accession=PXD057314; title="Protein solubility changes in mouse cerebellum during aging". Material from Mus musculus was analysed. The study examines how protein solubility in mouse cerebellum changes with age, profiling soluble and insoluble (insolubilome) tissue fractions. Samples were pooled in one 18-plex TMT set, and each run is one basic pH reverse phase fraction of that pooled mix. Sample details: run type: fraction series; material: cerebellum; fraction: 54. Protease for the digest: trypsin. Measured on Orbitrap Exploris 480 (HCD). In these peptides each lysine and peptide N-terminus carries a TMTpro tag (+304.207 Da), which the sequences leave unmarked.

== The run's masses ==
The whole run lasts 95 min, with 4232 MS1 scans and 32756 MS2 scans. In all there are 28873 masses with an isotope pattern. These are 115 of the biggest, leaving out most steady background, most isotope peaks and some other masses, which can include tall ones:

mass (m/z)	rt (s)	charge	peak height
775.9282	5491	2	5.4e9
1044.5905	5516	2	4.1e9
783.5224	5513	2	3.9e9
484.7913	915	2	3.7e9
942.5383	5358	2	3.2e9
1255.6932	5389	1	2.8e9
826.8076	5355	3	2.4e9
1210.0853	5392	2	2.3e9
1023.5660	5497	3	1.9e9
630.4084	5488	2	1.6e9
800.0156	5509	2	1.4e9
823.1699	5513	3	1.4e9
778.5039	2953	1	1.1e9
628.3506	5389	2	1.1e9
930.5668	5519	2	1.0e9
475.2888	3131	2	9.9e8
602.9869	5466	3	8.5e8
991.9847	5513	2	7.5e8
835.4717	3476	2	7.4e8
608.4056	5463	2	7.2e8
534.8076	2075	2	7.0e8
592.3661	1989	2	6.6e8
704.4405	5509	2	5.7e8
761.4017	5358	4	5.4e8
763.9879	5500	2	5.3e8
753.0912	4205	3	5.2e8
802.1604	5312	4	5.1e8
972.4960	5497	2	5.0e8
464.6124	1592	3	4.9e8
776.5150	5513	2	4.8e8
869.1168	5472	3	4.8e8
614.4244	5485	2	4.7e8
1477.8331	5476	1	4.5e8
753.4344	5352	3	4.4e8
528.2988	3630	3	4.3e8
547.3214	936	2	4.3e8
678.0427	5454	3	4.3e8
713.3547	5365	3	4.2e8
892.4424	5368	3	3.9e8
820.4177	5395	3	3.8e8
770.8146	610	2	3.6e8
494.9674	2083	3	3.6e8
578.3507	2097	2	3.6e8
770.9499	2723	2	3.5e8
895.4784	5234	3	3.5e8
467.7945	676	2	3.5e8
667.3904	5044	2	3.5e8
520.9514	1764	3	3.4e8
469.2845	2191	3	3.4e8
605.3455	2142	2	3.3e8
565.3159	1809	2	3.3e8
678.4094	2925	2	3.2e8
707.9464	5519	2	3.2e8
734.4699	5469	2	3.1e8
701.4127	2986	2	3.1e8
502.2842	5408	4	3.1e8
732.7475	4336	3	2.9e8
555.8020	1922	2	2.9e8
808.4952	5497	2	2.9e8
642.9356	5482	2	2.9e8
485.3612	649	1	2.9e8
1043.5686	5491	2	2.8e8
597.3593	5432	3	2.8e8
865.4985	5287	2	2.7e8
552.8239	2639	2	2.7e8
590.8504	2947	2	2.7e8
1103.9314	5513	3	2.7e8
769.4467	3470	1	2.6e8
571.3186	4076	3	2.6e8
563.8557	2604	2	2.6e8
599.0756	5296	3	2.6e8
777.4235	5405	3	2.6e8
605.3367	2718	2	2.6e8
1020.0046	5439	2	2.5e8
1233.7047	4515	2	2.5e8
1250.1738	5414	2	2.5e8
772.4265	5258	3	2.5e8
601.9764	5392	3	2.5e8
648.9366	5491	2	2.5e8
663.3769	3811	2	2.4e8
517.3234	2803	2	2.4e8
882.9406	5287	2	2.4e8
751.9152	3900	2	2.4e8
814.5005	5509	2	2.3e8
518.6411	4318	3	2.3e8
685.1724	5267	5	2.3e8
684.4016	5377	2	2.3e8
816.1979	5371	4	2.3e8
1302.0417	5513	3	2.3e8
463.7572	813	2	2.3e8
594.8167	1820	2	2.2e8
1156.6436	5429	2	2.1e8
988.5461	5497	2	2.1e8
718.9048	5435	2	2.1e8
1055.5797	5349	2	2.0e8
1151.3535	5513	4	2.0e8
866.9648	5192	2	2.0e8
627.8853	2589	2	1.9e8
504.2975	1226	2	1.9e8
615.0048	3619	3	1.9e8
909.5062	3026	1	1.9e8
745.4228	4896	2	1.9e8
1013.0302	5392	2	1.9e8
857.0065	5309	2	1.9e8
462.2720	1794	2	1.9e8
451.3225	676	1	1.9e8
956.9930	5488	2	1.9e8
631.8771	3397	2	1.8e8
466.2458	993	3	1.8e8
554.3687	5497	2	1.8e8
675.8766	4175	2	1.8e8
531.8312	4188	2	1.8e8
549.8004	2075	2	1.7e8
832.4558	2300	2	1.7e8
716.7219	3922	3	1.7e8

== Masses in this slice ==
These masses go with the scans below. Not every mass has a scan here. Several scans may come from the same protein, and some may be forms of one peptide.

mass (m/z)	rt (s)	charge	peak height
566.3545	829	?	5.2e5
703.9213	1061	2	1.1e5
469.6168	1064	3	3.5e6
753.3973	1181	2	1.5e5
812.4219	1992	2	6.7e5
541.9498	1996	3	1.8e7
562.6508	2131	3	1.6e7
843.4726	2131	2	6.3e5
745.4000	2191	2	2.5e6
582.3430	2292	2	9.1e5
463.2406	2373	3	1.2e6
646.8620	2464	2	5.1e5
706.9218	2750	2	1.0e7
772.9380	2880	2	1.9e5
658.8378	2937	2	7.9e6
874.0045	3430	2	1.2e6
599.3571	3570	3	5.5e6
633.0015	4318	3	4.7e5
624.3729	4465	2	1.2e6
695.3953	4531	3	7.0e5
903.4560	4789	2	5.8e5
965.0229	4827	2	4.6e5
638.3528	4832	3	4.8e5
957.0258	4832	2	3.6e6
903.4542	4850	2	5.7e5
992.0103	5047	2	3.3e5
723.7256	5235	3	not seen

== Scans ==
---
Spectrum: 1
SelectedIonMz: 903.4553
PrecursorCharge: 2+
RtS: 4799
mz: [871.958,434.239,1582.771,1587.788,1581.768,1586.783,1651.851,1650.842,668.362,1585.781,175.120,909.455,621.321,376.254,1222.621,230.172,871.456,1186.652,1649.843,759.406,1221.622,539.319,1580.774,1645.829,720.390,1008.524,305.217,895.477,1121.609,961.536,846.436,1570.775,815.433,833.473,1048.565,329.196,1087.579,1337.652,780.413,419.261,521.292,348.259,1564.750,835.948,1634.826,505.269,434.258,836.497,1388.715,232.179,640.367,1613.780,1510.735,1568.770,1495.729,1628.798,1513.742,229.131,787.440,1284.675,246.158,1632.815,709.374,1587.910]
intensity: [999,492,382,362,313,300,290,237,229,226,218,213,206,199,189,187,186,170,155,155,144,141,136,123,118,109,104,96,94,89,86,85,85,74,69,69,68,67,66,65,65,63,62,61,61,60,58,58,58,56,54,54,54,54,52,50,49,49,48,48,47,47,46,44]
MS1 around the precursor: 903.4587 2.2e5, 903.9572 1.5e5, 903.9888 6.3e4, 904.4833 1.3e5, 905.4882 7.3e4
Candidate peptides: {"TDSTAEVIYEAM(+15.99)R": "strong"}
Protein: DCC-interacting protein 13-beta (Appl2, Q8K3G9)
Fragment annotation: 175.120: y1; 305.217: cleaved tag; 329.196: y3-CH4SO; 521.292: b2; 709.374: b4; 780.413: b5; 871.456: prec-CH4SO^2; 909.455: b6; 1008.524: b7; 1121.609: b8; 1221.622: y11-CH4SO; 1222.621: y11-CH4SO M+1; 1284.675: b9; 1613.780: b12-H2O

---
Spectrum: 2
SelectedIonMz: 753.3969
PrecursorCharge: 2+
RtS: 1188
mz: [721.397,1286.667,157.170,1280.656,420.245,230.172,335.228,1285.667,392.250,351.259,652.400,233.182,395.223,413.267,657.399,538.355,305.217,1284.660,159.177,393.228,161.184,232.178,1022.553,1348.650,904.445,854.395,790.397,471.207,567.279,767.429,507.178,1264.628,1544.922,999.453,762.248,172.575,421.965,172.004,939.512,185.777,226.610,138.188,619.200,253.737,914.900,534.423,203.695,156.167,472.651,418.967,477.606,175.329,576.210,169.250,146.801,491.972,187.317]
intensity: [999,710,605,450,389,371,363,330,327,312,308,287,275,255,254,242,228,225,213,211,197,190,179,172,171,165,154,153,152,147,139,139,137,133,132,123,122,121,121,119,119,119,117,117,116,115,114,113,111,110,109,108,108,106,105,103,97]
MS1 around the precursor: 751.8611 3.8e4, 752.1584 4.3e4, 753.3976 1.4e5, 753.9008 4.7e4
Candidate peptides: {"DM(+15.99)ATDNSK": "very strong"}
Protein: Transporter (Slc6a1, A0A991EPK0)
Fragment annotation: 305.217: cleaved tag; 392.250: a1; 420.245: b1; 538.355: y2; 567.279: b2; 652.400: y3; 721.397: prec-CH4SO^2; 767.429: y4; 790.397: b5-CH4SO; 854.395: b5; 904.445: b6-CH4SO; 939.512: y6; 1022.553: y7-CH4SO

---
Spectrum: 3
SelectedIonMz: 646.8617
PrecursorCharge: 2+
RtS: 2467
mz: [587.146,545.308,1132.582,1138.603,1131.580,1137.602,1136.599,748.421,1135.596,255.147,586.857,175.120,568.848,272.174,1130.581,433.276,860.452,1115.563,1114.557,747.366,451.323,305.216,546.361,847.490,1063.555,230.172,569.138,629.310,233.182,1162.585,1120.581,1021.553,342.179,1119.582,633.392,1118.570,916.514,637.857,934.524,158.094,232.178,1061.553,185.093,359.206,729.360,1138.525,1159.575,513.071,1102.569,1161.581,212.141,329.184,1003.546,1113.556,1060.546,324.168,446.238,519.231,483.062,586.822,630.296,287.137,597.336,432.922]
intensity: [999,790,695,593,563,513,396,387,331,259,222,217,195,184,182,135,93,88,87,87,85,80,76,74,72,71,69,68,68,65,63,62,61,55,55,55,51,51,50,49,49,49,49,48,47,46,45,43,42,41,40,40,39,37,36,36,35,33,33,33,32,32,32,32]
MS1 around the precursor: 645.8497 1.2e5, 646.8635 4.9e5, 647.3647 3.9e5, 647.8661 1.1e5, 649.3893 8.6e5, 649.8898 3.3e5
Candidate peptides: {"QLSDVSSPR": "strong"}
Protein: Ankycorbin (Rai14, Q9EP71)
Fragment annotation: 158.094: y1-NH3; 175.120: y1; 255.147: y2-NH3; 272.174: y2; 305.216: cleaved tag; 342.179: y3-NH3; 359.206: y3; 433.276: b1; 446.238: y4; 545.308: y5; 546.361: b2; 633.392: b3; 637.857: prec-H2O^2; 729.360: y7-H2O; 747.366: y7; 748.421: b4; 847.490: b5; 860.452: y8; 916.514: b6-H2O; 934.524: b6; 1003.546: b7-H2O; 1021.553: b7

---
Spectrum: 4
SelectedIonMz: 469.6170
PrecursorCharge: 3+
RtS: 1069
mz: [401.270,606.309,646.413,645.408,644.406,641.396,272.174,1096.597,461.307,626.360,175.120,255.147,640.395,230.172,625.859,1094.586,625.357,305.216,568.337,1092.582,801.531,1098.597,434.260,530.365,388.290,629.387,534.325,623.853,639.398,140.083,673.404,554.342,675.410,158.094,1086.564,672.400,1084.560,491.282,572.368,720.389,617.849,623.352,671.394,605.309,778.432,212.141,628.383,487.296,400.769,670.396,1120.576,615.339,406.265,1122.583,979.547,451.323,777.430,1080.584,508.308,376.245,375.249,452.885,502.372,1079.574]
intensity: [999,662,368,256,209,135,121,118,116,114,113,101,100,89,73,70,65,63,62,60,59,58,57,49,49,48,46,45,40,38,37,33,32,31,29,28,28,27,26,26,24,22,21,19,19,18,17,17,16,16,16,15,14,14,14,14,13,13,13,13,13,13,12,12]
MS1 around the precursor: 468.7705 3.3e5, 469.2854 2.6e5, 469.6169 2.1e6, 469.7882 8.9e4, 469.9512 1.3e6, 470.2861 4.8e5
Candidate peptides: {"EGDPKPR": "very strong"}
Protein: LRP chaperone MESD (Mesd, Q9ERE7)
Fragment annotation: 158.094: y1-NH3; 175.120: y1; 255.147: y2-NH3; 272.174: y2; 305.216: cleaved tag; 401.270: y4^2; 406.265: a1; 434.260: b1; 487.296: y6^2; 491.282: b2; 502.372: internal-PK-CO; 530.365: internal-PK; 568.337: b5^2; 606.309: b3; 801.531: y4

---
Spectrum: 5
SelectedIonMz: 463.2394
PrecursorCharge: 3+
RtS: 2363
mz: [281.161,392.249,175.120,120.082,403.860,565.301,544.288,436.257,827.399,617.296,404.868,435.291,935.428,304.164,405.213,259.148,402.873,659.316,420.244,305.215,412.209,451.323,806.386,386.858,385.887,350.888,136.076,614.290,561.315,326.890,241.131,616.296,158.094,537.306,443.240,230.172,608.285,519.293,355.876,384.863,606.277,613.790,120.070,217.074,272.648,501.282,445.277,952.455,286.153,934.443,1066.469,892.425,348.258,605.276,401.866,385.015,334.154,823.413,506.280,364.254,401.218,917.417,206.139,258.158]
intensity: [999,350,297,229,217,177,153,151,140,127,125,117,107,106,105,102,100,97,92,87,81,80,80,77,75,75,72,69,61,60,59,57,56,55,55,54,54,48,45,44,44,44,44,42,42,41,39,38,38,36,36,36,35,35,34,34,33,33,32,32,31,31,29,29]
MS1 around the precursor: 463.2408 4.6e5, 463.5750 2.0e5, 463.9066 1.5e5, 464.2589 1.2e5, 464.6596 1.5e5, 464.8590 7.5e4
Candidate peptides: {"MEFDTRER": "very strong"}
Protein: NADH dehydrogenase [ubiquinone] iron-sulfur protein 4, mitochondrial (Ndufs4, Q9CXZ1)
Fragment annotation: 120.082: immonium F; 158.094: y1-NH3; 175.120: y1; 258.158: internal-TR; 272.648: y4-NH3^2; 281.161: y4^2; 286.153: y2-H2O; 304.164: y2; 305.215: cleaved tag; 412.209: y6^2; 436.257: b1; 443.240: y3-NH3; 537.306: a2; 544.288: y4-NH3; 561.315: y4; 565.301: b2; 659.316: y5-NH3; 806.386: y6-NH3; 823.413: y6; 827.399: b4; 934.443: y7-H2O; 935.428: y7-NH3; 952.455: y7

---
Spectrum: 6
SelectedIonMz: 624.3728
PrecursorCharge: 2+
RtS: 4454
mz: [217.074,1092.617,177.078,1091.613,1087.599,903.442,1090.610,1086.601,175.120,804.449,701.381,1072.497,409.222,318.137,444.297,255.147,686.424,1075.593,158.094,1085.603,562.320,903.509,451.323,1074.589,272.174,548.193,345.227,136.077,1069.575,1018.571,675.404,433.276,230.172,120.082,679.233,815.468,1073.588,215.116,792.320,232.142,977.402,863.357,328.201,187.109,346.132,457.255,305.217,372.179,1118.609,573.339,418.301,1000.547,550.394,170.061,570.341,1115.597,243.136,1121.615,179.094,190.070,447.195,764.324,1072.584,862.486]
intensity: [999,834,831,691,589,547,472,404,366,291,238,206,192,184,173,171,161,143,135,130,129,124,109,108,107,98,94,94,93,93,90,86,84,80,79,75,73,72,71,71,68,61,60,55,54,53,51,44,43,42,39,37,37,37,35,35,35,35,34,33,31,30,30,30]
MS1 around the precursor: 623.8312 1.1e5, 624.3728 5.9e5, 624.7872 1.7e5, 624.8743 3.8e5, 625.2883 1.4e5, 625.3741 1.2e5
Candidate peptides: {"QELEVLGR": "very strong"}
Protein: BH3-interacting domain death agonist (Bid, P70444)
Fragment annotation: 158.094: y1-NH3; 175.120: y1; 215.116: y2-NH3; 232.142: y2; 305.217: cleaved tag; 328.201: y3-NH3; 345.227: y3; 433.276: b1; 444.297: y4; 562.320: b2; 573.339: y5; 675.404: b3; 686.424: y6; 804.449: b4; 815.468: y7; 903.509: b5

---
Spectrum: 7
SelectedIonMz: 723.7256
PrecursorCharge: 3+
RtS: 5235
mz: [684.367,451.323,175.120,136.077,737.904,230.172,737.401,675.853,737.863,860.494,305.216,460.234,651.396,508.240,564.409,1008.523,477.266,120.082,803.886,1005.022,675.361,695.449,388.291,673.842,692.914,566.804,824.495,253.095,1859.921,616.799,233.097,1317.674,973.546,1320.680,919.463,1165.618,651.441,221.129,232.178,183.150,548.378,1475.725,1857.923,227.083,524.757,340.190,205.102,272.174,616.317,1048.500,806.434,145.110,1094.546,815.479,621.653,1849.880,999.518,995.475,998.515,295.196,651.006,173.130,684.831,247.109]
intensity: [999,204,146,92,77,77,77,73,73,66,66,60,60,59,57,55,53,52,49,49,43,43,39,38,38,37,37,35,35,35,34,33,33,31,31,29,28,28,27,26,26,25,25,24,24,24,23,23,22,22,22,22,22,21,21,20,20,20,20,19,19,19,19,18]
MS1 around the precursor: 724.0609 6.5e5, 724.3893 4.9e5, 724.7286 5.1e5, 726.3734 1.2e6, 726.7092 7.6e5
Candidate peptides: {"GDRGNDESPIEMIK": "very strong"}
Protein: WD repeat-containing protein 11 (Wdr11, Q8K1X1)
Fragment annotation: 305.216: cleaved tag; 451.323: y1; 460.234: b6^2; 477.266: b2; 524.757: b7^2; 564.409: y2; 616.799: b9^2; 695.449: y3; 737.863: b11^2; 824.495: y4; 919.463: b6; 1048.500: b7

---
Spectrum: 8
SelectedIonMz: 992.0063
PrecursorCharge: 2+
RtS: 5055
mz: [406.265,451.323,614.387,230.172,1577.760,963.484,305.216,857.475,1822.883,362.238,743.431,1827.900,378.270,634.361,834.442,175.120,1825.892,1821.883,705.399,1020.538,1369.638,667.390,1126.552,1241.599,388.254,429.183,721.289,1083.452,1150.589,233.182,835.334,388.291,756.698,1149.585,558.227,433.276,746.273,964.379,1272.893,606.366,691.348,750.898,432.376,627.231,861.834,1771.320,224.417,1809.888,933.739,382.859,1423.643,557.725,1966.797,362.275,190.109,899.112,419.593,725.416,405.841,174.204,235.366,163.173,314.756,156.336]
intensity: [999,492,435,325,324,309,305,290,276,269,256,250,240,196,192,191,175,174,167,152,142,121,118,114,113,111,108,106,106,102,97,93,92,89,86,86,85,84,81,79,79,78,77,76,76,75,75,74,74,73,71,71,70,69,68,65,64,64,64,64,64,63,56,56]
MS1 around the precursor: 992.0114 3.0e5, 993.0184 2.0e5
Candidate peptides: {"TPMAEEYNEYK": "strong"}
Protein: Protein FAM13A (Fam13a, Q8BGI4)
Fragment annotation: 305.216: cleaved tag; 378.270: a1; 406.265: b1; 429.183: internal-PMAE; 451.323: y1; 558.227: internal-PMAEE; 606.366: a3; 614.387: y2; 634.361: b3; 705.399: b4; 721.289: internal-PMAEEY; 725.416: y3-H2O; 743.431: y3; 834.442: b5; 857.475: y4; 963.484: b6; 1020.538: y5; 1126.552: b7; 1149.585: y6; 1150.589: y6 M+1; 1369.638: b9; 1577.760: y10

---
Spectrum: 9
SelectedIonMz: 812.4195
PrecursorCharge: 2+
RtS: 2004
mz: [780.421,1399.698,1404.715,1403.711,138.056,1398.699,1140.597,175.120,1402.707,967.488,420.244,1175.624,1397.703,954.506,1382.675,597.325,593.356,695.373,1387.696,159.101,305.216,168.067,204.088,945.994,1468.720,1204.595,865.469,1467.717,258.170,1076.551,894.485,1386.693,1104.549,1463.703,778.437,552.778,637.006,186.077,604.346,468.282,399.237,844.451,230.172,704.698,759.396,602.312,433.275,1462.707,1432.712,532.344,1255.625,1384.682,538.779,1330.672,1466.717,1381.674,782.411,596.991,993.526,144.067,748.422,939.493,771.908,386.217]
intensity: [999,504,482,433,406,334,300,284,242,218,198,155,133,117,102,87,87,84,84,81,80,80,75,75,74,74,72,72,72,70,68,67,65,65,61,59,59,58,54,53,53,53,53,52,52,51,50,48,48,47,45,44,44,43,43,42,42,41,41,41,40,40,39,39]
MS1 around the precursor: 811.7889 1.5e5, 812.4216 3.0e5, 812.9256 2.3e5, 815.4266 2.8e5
Candidate peptides: {"DFQSGQHVM(+15.99)VR": "strong"}
Protein: Vesicle-fusing ATPase (Nsf, P46460)
Fragment annotation: 175.120: y1; 305.216: cleaved tag; 420.244: b1; 552.778: b7^2; 593.356: y5-CH4SO; 602.312: b8^2; 695.373: b3; 778.437: y7-CH4SO; 780.421: prec-CH4SO^2; 782.411: b4; 865.469: y8-CH4SO; 939.493: a6; 967.488: b6; 993.526: y9-CH4SO; 1076.551: a7; 1104.549: b7; 1140.597: y10-CH4SO; 1204.595: y10

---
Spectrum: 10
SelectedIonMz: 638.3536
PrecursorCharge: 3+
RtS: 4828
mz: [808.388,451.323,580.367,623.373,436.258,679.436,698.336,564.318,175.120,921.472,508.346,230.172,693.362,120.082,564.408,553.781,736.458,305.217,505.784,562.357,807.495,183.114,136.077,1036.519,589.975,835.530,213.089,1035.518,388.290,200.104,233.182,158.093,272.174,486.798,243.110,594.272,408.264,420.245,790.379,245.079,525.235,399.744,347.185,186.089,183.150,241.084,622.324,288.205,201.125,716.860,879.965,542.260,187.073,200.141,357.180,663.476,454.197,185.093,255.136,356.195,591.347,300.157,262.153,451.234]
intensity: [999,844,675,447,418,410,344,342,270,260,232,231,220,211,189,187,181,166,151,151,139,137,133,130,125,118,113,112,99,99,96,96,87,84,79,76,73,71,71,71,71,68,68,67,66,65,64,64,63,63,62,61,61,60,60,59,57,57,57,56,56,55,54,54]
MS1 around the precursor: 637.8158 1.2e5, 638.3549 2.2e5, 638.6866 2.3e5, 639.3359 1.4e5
Candidate peptides: {"MQEDLNAQVEK": "very strong"}
Protein: Selenoprotein S (Selenos, Q9BCZ4)
Fragment annotation: 158.093: internal-NA-CO; 186.089: internal-NA; 200.104: internal-AQ; 245.079: internal-ED; 305.217: cleaved tag; 357.180: internal-QVE; 408.264: a1; 436.258: b1; 451.323: y1; 562.357: y2-H2O; 564.318: b2; 580.367: y2; 679.436: y3; 693.362: b3; 790.379: b4-H2O; 807.495: y4; 808.388: b4; 921.472: b5; 1035.518: b6; 1036.519: b6 M+1

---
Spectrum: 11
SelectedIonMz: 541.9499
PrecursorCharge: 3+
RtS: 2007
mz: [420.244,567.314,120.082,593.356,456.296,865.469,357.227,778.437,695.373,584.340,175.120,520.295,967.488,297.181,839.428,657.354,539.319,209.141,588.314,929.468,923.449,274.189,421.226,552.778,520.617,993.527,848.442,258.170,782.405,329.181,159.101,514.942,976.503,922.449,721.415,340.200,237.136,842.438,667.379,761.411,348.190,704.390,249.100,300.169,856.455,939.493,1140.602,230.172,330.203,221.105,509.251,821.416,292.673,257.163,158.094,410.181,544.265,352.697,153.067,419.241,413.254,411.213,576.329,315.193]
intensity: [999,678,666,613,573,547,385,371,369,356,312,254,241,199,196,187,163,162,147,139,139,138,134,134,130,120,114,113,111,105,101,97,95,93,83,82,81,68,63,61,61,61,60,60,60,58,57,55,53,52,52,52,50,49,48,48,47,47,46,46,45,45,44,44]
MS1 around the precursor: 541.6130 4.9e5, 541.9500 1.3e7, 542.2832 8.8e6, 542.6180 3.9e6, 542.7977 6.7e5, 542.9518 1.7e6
Same neutral mass as scan 9, at another charge and at about the same time. The peaks in common include scan 9's b1, b3, b4, b6, b7^2 and y1.
Candidate peptides: {"DFQSGQHVM(+15.99)VR": "very strong"}
Protein: Vesicle-fusing ATPase (Nsf, P46460)
Fragment annotation: 120.082: immonium F; 158.094: y1-NH3; 175.120: y1; 209.141: internal-HV-CO; 237.136: internal-HV; 257.163: y2-NH3; 274.189: y2; 297.181: y5-CH4SO^2; 329.181: y5^2; 357.227: y3-CH4SO; 410.181: internal-SGQH; 420.244: b1; 421.226: y3; 456.296: y4-CH4SO; 520.295: y4; 520.617: prec-CH4SO^3; 539.319: a2; 544.265: b7-NH3^2; 552.778: b7^2; 567.314: b2; 593.356: y5-CH4SO; 657.354: y5; 667.379: a3; 695.373: b3; 721.415: y6-CH4SO; 778.437: y7-CH4SO; 782.405: b4; 821.416: b5-H2O; 839.428: b5; 842.438: y7; 865.469: y8-CH4SO; 929.468: y8; 939.493: a6; 967.488: b6; 993.527: y9-CH4SO; 1140.602: y10-CH4SO

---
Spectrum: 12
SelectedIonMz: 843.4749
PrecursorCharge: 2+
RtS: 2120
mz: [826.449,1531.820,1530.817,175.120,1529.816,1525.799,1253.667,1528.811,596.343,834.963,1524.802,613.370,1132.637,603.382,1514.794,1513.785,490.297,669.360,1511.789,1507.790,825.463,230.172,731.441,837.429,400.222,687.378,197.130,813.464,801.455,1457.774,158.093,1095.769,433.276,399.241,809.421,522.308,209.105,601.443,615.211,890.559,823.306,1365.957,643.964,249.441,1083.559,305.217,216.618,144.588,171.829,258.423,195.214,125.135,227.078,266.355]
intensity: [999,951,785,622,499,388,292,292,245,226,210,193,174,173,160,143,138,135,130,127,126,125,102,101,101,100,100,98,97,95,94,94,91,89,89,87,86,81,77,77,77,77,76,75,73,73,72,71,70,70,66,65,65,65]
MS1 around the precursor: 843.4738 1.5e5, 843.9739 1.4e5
Candidate peptides: {"QGLQTTQAHLER": "very strong"}
Protein: GTPase-activating protein and VPS9 domain-containing protein 1 (Gapvd1, Q6PAR5)
Fragment annotation: 158.093: y1-NH3; 175.120: y1; 305.217: cleaved tag; 399.241: y3-H2O; 400.222: y3-NH3; 433.276: b1; 490.297: b2; 603.382: b3; 731.441: b4; 834.963: prec-NH3^2; 837.429: y7-NH3; 1083.559: y9; 1132.637: b8; 1253.667: y11

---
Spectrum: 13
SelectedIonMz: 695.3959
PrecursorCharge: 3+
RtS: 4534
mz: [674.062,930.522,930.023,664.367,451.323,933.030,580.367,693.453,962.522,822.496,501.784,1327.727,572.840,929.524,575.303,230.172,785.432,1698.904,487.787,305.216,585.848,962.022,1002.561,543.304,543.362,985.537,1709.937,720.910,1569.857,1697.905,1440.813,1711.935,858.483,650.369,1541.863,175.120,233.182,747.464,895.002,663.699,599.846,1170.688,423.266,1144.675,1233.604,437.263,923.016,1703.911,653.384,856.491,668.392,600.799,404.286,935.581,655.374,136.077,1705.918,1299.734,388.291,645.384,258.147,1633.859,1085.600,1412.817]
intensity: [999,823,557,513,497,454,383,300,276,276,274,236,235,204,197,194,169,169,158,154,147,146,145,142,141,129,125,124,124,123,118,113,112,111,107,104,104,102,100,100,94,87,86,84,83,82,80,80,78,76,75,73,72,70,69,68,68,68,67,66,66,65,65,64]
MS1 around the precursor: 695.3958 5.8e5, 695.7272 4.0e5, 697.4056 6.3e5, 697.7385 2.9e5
Candidate peptides: {"VRPSEEM(+15.99)IELEK": "very strong"}
Protein: PALM2-AKAP2 fusion protein (Pakap, O54931)
Fragment annotation: 305.216: cleaved tag; 404.286: b1; 437.263: b5^2; 451.323: y1; 501.784: b6^2; 543.362: b2-NH3; 575.303: b7^2; 580.367: y2; 674.062: prec-CH4SO^3; 693.453: y3; 822.496: y4; 856.491: b5-NH3; 935.581: y5; 985.537: b6-NH3; 1002.561: b6; 1085.600: b7-CH4SO; 1327.727: b9-CH4SO; 1440.813: b10-CH4SO; 1569.857: b11-CH4SO; 1633.859: b11

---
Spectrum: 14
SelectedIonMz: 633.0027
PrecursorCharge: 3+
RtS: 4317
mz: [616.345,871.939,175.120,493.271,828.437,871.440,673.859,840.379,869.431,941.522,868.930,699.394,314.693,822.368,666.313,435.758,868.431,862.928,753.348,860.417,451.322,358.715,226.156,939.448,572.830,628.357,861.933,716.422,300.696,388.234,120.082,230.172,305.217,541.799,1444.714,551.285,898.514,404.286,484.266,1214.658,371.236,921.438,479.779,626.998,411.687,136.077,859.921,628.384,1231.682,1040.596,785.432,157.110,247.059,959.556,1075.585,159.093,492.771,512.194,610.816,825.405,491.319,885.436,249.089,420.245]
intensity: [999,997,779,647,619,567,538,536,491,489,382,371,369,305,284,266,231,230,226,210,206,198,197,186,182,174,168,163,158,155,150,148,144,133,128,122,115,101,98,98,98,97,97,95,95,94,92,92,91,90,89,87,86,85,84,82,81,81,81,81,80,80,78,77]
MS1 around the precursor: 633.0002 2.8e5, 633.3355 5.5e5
Candidate peptides: {"MDDSSVLEATRVNR": "very strong"}
Protein: a variant or close relative of PALM2-AKAP2 fusion protein (Pakap, O54931)
Fragment annotation: 157.110: y1-H2O; 175.120: y1; 305.217: cleaved tag; 358.715: y6^2; 388.234: y3; 479.779: y8^2; 551.285: b2; 572.830: y10^2; 616.345: y11^2; 626.998: prec-H2O^3; 628.357: y5-NH3; 666.313: b3; 673.859: y12^2; 699.394: y6-NH3; 716.422: y6; 753.348: b4; 822.368: b5-H2O; 828.437: y7-NH3; 840.379: b5; 921.438: b6-H2O; 939.448: b6; 941.522: y8-NH3; 1040.596: y9-NH3; 1214.658: y11-NH3; 1231.682: y11; 1444.714: y13-NH3

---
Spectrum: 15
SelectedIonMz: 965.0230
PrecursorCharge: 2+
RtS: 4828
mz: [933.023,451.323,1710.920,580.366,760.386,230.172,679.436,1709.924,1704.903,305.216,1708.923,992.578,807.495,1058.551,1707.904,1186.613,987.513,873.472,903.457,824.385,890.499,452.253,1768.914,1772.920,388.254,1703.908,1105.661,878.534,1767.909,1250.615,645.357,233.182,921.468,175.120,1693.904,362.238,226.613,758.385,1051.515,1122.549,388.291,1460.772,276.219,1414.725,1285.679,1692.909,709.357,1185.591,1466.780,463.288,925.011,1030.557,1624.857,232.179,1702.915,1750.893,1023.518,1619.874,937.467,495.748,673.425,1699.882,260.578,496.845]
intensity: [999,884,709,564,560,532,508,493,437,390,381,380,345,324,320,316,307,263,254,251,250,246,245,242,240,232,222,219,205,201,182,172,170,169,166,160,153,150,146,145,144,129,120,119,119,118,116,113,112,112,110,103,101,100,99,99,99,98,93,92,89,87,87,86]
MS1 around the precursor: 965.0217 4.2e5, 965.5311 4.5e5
Against scan 10, the neutral mass is about 15.99 Da heavier. The peaks in common include scan 10's y1, y2, y3 and y4. Moved by the same mass: that scan's b1 to 452.253, b3 to 709.357, b4 to 824.385, b5 to 937.467, b6 to 1051.515.
Candidate peptides: {"M(+15.99)QEDLNAQVEK": "very strong"}
Protein: Selenoprotein S (Selenos, Q9BCZ4)
Fragment annotation: 305.216: cleaved tag; 451.323: y1; 452.253: b1; 580.366: y2; 645.357: b3-CH4SO; 679.436: y3; 709.357: b3; 760.386: b4-CH4SO; 807.495: y4; 824.385: b4; 873.472: b5-CH4SO; 878.534: y5; 933.023: prec-CH4SO^2; 937.467: b5; 987.513: b6-CH4SO; 992.578: y6; 1023.518: a6; 1051.515: b6; 1058.551: b7-CH4SO; 1105.661: y7; 1122.549: b7; 1186.613: b8-CH4SO; 1250.615: b8; 1285.679: b9-CH4SO; 1414.725: b10-CH4SO; 1460.772: y10-NH3

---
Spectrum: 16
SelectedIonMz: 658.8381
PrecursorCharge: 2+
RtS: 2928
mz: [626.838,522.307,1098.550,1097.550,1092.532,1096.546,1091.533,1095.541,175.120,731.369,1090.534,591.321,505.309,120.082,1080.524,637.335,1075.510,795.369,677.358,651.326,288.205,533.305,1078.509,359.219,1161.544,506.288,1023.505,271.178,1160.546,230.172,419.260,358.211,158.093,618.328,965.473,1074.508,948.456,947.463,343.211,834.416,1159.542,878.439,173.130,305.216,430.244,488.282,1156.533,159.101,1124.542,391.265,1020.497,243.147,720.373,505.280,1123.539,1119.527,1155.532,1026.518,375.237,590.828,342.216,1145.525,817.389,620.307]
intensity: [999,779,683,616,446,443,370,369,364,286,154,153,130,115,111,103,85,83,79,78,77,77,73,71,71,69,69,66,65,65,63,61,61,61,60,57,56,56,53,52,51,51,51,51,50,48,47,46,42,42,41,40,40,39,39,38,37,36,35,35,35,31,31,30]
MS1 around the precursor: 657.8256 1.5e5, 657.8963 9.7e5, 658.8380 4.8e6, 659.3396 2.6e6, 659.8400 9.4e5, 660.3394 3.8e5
Candidate peptides: {"NNM(+15.99)DFSIR": "very strong"}
Protein: Tyrosine-protein phosphatase non-receptor type substrate 1 (Sirpa, P97797)
Fragment annotation: 120.082: immonium F; 158.093: y1-NH3; 175.120: y1; 271.178: y2-NH3; 288.205: y2; 305.216: cleaved tag; 358.211: y3-NH3; 375.237: y3; 391.265: a1; 419.260: b1; 505.280: y4-NH3; 505.309: a2; 522.307: y4; 533.305: b2; 620.307: y5-NH3; 626.838: prec-CH4SO^2; 637.335: y5; 720.373: y6-CH4SO; 731.369: b4-CH4SO; 795.369: b4; 834.416: y7-CH4SO; 878.439: b5-CH4SO; 965.473: b6-CH4SO; 1124.542: b7-H2O

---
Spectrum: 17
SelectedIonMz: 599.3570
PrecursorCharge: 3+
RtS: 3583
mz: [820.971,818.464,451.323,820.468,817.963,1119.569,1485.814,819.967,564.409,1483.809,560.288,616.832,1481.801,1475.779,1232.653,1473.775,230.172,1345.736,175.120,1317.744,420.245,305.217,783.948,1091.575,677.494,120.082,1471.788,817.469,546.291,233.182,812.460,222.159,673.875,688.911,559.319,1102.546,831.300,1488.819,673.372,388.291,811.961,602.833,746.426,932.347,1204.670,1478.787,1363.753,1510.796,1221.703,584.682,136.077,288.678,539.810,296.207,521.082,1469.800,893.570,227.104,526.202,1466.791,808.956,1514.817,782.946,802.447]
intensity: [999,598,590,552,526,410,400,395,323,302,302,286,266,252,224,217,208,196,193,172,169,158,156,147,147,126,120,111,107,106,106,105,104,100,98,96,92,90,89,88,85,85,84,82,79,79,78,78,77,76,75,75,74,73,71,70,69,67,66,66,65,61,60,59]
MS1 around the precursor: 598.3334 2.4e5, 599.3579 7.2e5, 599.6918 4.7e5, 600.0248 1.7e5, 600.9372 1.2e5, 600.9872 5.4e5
Candidate peptides: {"DRPETSEILK": "very strong"}
Protein: Interferon-induced, double-stranded RNA-activated protein kinase (Eif2ak2, Q03963)
Fragment annotation: 288.678: b2^2; 305.217: cleaved tag; 420.245: b1; 451.323: y1; 559.319: b2-NH3; 560.288: b7^2; 564.409: y2; 616.832: b8^2; 673.372: b9^2; 673.875: b9^2 M+1; 677.494: y3; 688.911: y9^2; 802.447: b4; 893.570: y5; 1091.575: a7; 1102.546: b7-NH3; 1119.569: b7; 1232.653: b8; 1317.744: a9; 1345.736: b9

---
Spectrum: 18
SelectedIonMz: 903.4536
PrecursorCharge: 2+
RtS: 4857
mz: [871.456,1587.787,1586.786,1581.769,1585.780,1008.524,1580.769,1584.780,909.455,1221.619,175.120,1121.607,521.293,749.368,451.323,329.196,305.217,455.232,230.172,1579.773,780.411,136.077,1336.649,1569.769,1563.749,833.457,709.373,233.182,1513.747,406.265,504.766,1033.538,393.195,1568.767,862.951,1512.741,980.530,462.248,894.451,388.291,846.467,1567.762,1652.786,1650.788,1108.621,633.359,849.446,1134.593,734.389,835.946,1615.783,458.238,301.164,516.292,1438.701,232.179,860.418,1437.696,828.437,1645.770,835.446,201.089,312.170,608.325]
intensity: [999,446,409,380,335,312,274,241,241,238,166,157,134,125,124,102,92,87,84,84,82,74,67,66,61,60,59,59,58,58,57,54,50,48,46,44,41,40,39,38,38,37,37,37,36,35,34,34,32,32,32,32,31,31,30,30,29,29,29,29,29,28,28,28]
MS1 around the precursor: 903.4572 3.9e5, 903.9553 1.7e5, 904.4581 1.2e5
Same precursor as scan 1. Recurring here: that scan's b2, b4, b5, b6, b7, b8 and y1.
Candidate peptides: {"TDSTAEVIYEAM(+15.99)R": "very strong"}
Protein: DCC-interacting protein 13-beta (Appl2, Q8K3G9)
Fragment annotation: 136.077: immonium Y; 175.120: y1; 305.217: cleaved tag; 329.196: y3-CH4SO; 393.195: y3; 406.265: b1; 458.238: y4-CH4SO; 521.293: b2; 608.325: b3; 709.373: b4; 734.389: y6-CH4SO; 780.411: b5; 833.457: y7-CH4SO; 871.456: prec-CH4SO^2; 894.451: prec-H2O^2; 909.455: b6; 980.530: a7; 1008.524: b7; 1033.538: y9-CH4SO; 1121.607: b8; 1134.593: y10-CH4SO; 1221.619: y11-CH4SO; 1336.649: y12-CH4SO

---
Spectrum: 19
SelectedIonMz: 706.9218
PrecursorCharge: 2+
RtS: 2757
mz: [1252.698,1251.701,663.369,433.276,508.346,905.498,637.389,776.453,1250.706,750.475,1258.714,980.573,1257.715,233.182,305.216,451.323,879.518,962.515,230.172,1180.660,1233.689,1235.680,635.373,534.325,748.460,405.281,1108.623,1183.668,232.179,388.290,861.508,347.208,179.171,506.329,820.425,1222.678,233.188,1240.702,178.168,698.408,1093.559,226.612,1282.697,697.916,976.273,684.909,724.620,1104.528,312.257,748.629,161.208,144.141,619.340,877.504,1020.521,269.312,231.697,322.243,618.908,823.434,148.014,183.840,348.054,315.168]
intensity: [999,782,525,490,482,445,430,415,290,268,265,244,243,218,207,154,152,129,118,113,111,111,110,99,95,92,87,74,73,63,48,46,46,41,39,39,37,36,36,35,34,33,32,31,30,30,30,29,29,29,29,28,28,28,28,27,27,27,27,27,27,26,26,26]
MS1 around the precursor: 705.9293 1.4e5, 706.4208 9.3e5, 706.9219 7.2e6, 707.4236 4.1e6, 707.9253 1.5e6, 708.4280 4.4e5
Candidate peptides: {"QTEIEGK": "very strong"}
Protein: PALM2-AKAP2 fusion protein (Pakap, O54931)
Fragment annotation: 305.216: cleaved tag; 405.281: a1; 433.276: b1; 451.323: y1; 506.329: a2; 508.346: y2; 534.325: b2; 635.373: a3; 637.389: y3; 663.369: b3; 697.916: prec-H2O^2; 698.408: prec-NH3^2; 748.460: a4; 750.475: y4; 776.453: b4; 861.508: y5-H2O; 877.504: a5; 879.518: y5; 905.498: b5; 962.515: b6; 980.573: y6

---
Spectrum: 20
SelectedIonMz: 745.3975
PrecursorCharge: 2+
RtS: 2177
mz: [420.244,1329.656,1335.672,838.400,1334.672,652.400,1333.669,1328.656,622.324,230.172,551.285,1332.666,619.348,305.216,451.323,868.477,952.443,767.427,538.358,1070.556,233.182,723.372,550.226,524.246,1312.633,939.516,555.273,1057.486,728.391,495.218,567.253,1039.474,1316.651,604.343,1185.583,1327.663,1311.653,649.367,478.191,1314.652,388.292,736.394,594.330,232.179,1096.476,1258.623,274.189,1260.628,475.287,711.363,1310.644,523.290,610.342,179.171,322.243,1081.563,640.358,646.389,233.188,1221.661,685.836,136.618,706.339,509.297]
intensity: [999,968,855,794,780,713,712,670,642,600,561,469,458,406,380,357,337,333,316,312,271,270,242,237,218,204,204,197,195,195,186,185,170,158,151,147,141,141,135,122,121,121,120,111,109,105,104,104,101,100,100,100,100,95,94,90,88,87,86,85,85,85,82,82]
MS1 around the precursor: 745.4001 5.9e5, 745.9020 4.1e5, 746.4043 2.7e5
Relative to scan 2, the neutral mass is about 16.00 Da lighter. The peaks in common include scan 2's b1, y2, y3, y4 and y6. Shifted by that mass: that scan's b2 to 551.285, b5 to 838.400.
Candidate peptides: {"DMATDNSK": "very strong"}
Protein: Transporter (Slc6a1, A0A991EPK0)
Fragment annotation: 305.216: cleaved tag; 420.244: b1; 451.323: y1; 523.290: a2; 538.358: y2; 551.285: b2; 594.330: a3; 622.324: b3; 652.400: y3; 723.372: b4; 736.394: prec-H2O^2; 767.427: y4; 838.400: b5; 868.477: y5; 939.516: y6; 952.443: b6; 1039.474: b7; 1070.556: y7

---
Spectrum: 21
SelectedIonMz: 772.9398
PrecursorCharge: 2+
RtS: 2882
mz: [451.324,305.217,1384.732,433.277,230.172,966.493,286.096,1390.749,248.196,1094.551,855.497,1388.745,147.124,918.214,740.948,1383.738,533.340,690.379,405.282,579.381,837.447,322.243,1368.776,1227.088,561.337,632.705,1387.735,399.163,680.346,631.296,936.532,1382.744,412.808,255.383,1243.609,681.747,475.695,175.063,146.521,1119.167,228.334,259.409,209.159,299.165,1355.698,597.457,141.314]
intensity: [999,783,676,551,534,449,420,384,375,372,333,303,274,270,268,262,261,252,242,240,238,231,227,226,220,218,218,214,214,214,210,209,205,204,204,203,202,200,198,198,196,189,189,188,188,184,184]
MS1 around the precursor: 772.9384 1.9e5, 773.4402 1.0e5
Candidate peptides: {"QQEFEQK": "very strong"}
Protein: Guanine nucleotide-binding protein-like 3-like protein (Gnl3l, Q6PGG6)
Fragment annotation: 305.217: cleaved tag; 405.282: a1; 433.277: b1; 451.324: y1; 533.340: a2; 561.337: b2; 579.381: y2; 690.379: b3; 837.447: b4; 855.497: y4; 966.493: b5; 1094.551: b6

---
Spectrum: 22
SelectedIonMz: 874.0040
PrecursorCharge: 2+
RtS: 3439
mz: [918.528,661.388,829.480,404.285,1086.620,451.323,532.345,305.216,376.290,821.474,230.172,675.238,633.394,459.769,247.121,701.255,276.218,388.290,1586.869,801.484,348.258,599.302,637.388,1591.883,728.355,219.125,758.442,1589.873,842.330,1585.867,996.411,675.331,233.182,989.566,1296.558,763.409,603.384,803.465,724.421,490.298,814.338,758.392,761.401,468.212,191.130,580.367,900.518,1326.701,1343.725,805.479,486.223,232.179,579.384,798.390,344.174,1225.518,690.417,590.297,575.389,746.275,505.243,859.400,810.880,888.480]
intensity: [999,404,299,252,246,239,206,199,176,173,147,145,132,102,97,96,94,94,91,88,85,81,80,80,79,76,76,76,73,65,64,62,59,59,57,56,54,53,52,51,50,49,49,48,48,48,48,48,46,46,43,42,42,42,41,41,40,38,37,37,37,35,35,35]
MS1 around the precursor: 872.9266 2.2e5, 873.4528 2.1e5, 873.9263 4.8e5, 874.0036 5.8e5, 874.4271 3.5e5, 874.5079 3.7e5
Candidate peptides: {"VQEPAPPSGEK": "very strong"}
Protein: Genetic suppressor element 1 (Gse1, Q3U3C9)
Fragment annotation: 305.216: cleaved tag; 376.290: a1; 404.285: b1; 451.323: y1; 459.769: y6^2; 468.212: internal-PPSGE; 532.345: b2; 580.367: y2; 633.394: a3; 637.388: y3; 661.388: b3; 724.421: y4; 758.442: b4; 801.484: a5; 803.465: y5-H2O; 821.474: y5; 829.480: b5; 900.518: y6-H2O; 918.528: y6; 989.566: y7; 1086.620: y8; 1326.701: y10-NH3; 1343.725: y10

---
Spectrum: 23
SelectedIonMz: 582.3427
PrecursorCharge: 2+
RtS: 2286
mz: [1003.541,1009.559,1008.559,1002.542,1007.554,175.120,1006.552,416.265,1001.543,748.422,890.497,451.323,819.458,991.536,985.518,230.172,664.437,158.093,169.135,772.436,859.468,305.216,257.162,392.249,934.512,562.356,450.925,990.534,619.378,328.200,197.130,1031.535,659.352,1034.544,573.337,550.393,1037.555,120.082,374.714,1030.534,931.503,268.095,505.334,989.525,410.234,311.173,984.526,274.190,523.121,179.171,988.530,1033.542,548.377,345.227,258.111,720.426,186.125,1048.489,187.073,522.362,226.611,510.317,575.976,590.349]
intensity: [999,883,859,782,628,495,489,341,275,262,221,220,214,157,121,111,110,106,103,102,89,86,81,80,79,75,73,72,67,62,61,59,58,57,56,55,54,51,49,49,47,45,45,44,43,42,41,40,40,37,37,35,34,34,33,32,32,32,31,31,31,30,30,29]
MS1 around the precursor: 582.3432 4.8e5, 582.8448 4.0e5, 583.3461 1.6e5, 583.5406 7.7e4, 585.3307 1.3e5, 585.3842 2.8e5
Candidate peptides: {"SLGGEAAVR": "very strong"}
Protein: Intraflagellar transport protein 172 homolog (Ift172, Q6VH22)
Fragment annotation: 158.093: y1-NH3; 175.120: y1; 257.162: y2-NH3; 258.111: internal-GEA; 274.190: y2; 305.216: cleaved tag; 328.200: y3-NH3; 345.227: y3; 392.249: b1; 416.265: y4; 505.334: b2; 562.356: b3; 573.337: prec-H2O^2; 619.378: b4; 659.352: y7; 720.426: a5; 748.422: b5; 772.436: y8; 819.458: b6; 890.497: b7

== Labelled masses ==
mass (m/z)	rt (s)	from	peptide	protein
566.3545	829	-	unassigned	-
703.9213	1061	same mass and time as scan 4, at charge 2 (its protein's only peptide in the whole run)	EGDPKPR	Mesd (rests on one peptide)
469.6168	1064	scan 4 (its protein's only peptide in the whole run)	EGDPKPR	Mesd (rests on one peptide)
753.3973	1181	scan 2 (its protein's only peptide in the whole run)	DM(+15.99)ATDNSK	Slc6a1 (rests on one peptide)
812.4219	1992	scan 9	DFQSGQHVM(+15.99)VR	Nsf
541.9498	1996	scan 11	DFQSGQHVM(+15.99)VR	Nsf
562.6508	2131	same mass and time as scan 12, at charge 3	QGLQTTQAHLER	Gapvd1
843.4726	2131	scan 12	QGLQTTQAHLER	Gapvd1
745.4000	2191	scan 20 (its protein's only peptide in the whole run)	DMATDNSK	Slc6a1 (rests on one peptide)
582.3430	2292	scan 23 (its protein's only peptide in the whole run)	SLGGEAAVR	Ift172 (rests on one peptide)
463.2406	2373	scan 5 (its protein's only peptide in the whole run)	MEFDTRER	Ndufs4 (rests on one peptide)
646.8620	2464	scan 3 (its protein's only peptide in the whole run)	QLSDVSSPR	Rai14 (rests on one peptide)
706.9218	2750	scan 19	QTEIEGK	Pakap
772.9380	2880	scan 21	QQEFEQK	Gnl3l
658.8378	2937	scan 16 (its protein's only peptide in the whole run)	NNM(+15.99)DFSIR	Sirpa (rests on one peptide)
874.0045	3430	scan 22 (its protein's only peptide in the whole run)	VQEPAPPSGEK	Gse1 (rests on one peptide)
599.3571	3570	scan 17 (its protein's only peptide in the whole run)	DRPETSEILK	Eif2ak2 (rests on one peptide)
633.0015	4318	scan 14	MDDSSVLEATRVNR	a variant or close relative of Pakap
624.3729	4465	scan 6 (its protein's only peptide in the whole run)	QELEVLGR	Bid (rests on one peptide)
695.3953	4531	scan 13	VRPSEEM(+15.99)IELEK	Pakap
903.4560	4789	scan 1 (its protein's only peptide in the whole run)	TDSTAEVIYEAM(+15.99)R	Appl2 (rests on one peptide)
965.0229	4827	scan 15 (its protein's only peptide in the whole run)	M(+15.99)QEDLNAQVEK	Selenos (rests on one peptide)
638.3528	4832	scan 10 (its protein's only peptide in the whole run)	MQEDLNAQVEK	Selenos (rests on one peptide)
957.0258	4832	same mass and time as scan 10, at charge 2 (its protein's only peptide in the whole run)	MQEDLNAQVEK	Selenos (rests on one peptide)
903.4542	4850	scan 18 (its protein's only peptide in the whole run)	TDSTAEVIYEAM(+15.99)R	Appl2 (rests on one peptide)
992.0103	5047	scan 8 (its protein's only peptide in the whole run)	TPMAEEYNEYK	Fam13a (rests on one peptide)
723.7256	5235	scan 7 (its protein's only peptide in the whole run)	GDRGNDESPIEMIK	Wdr11 (rests on one peptide)

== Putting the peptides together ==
- Scans 13, 14 and 19: 3 peptides of PALM2-AKAP2 fusion protein (Pakap, O54931) or of its close relatives.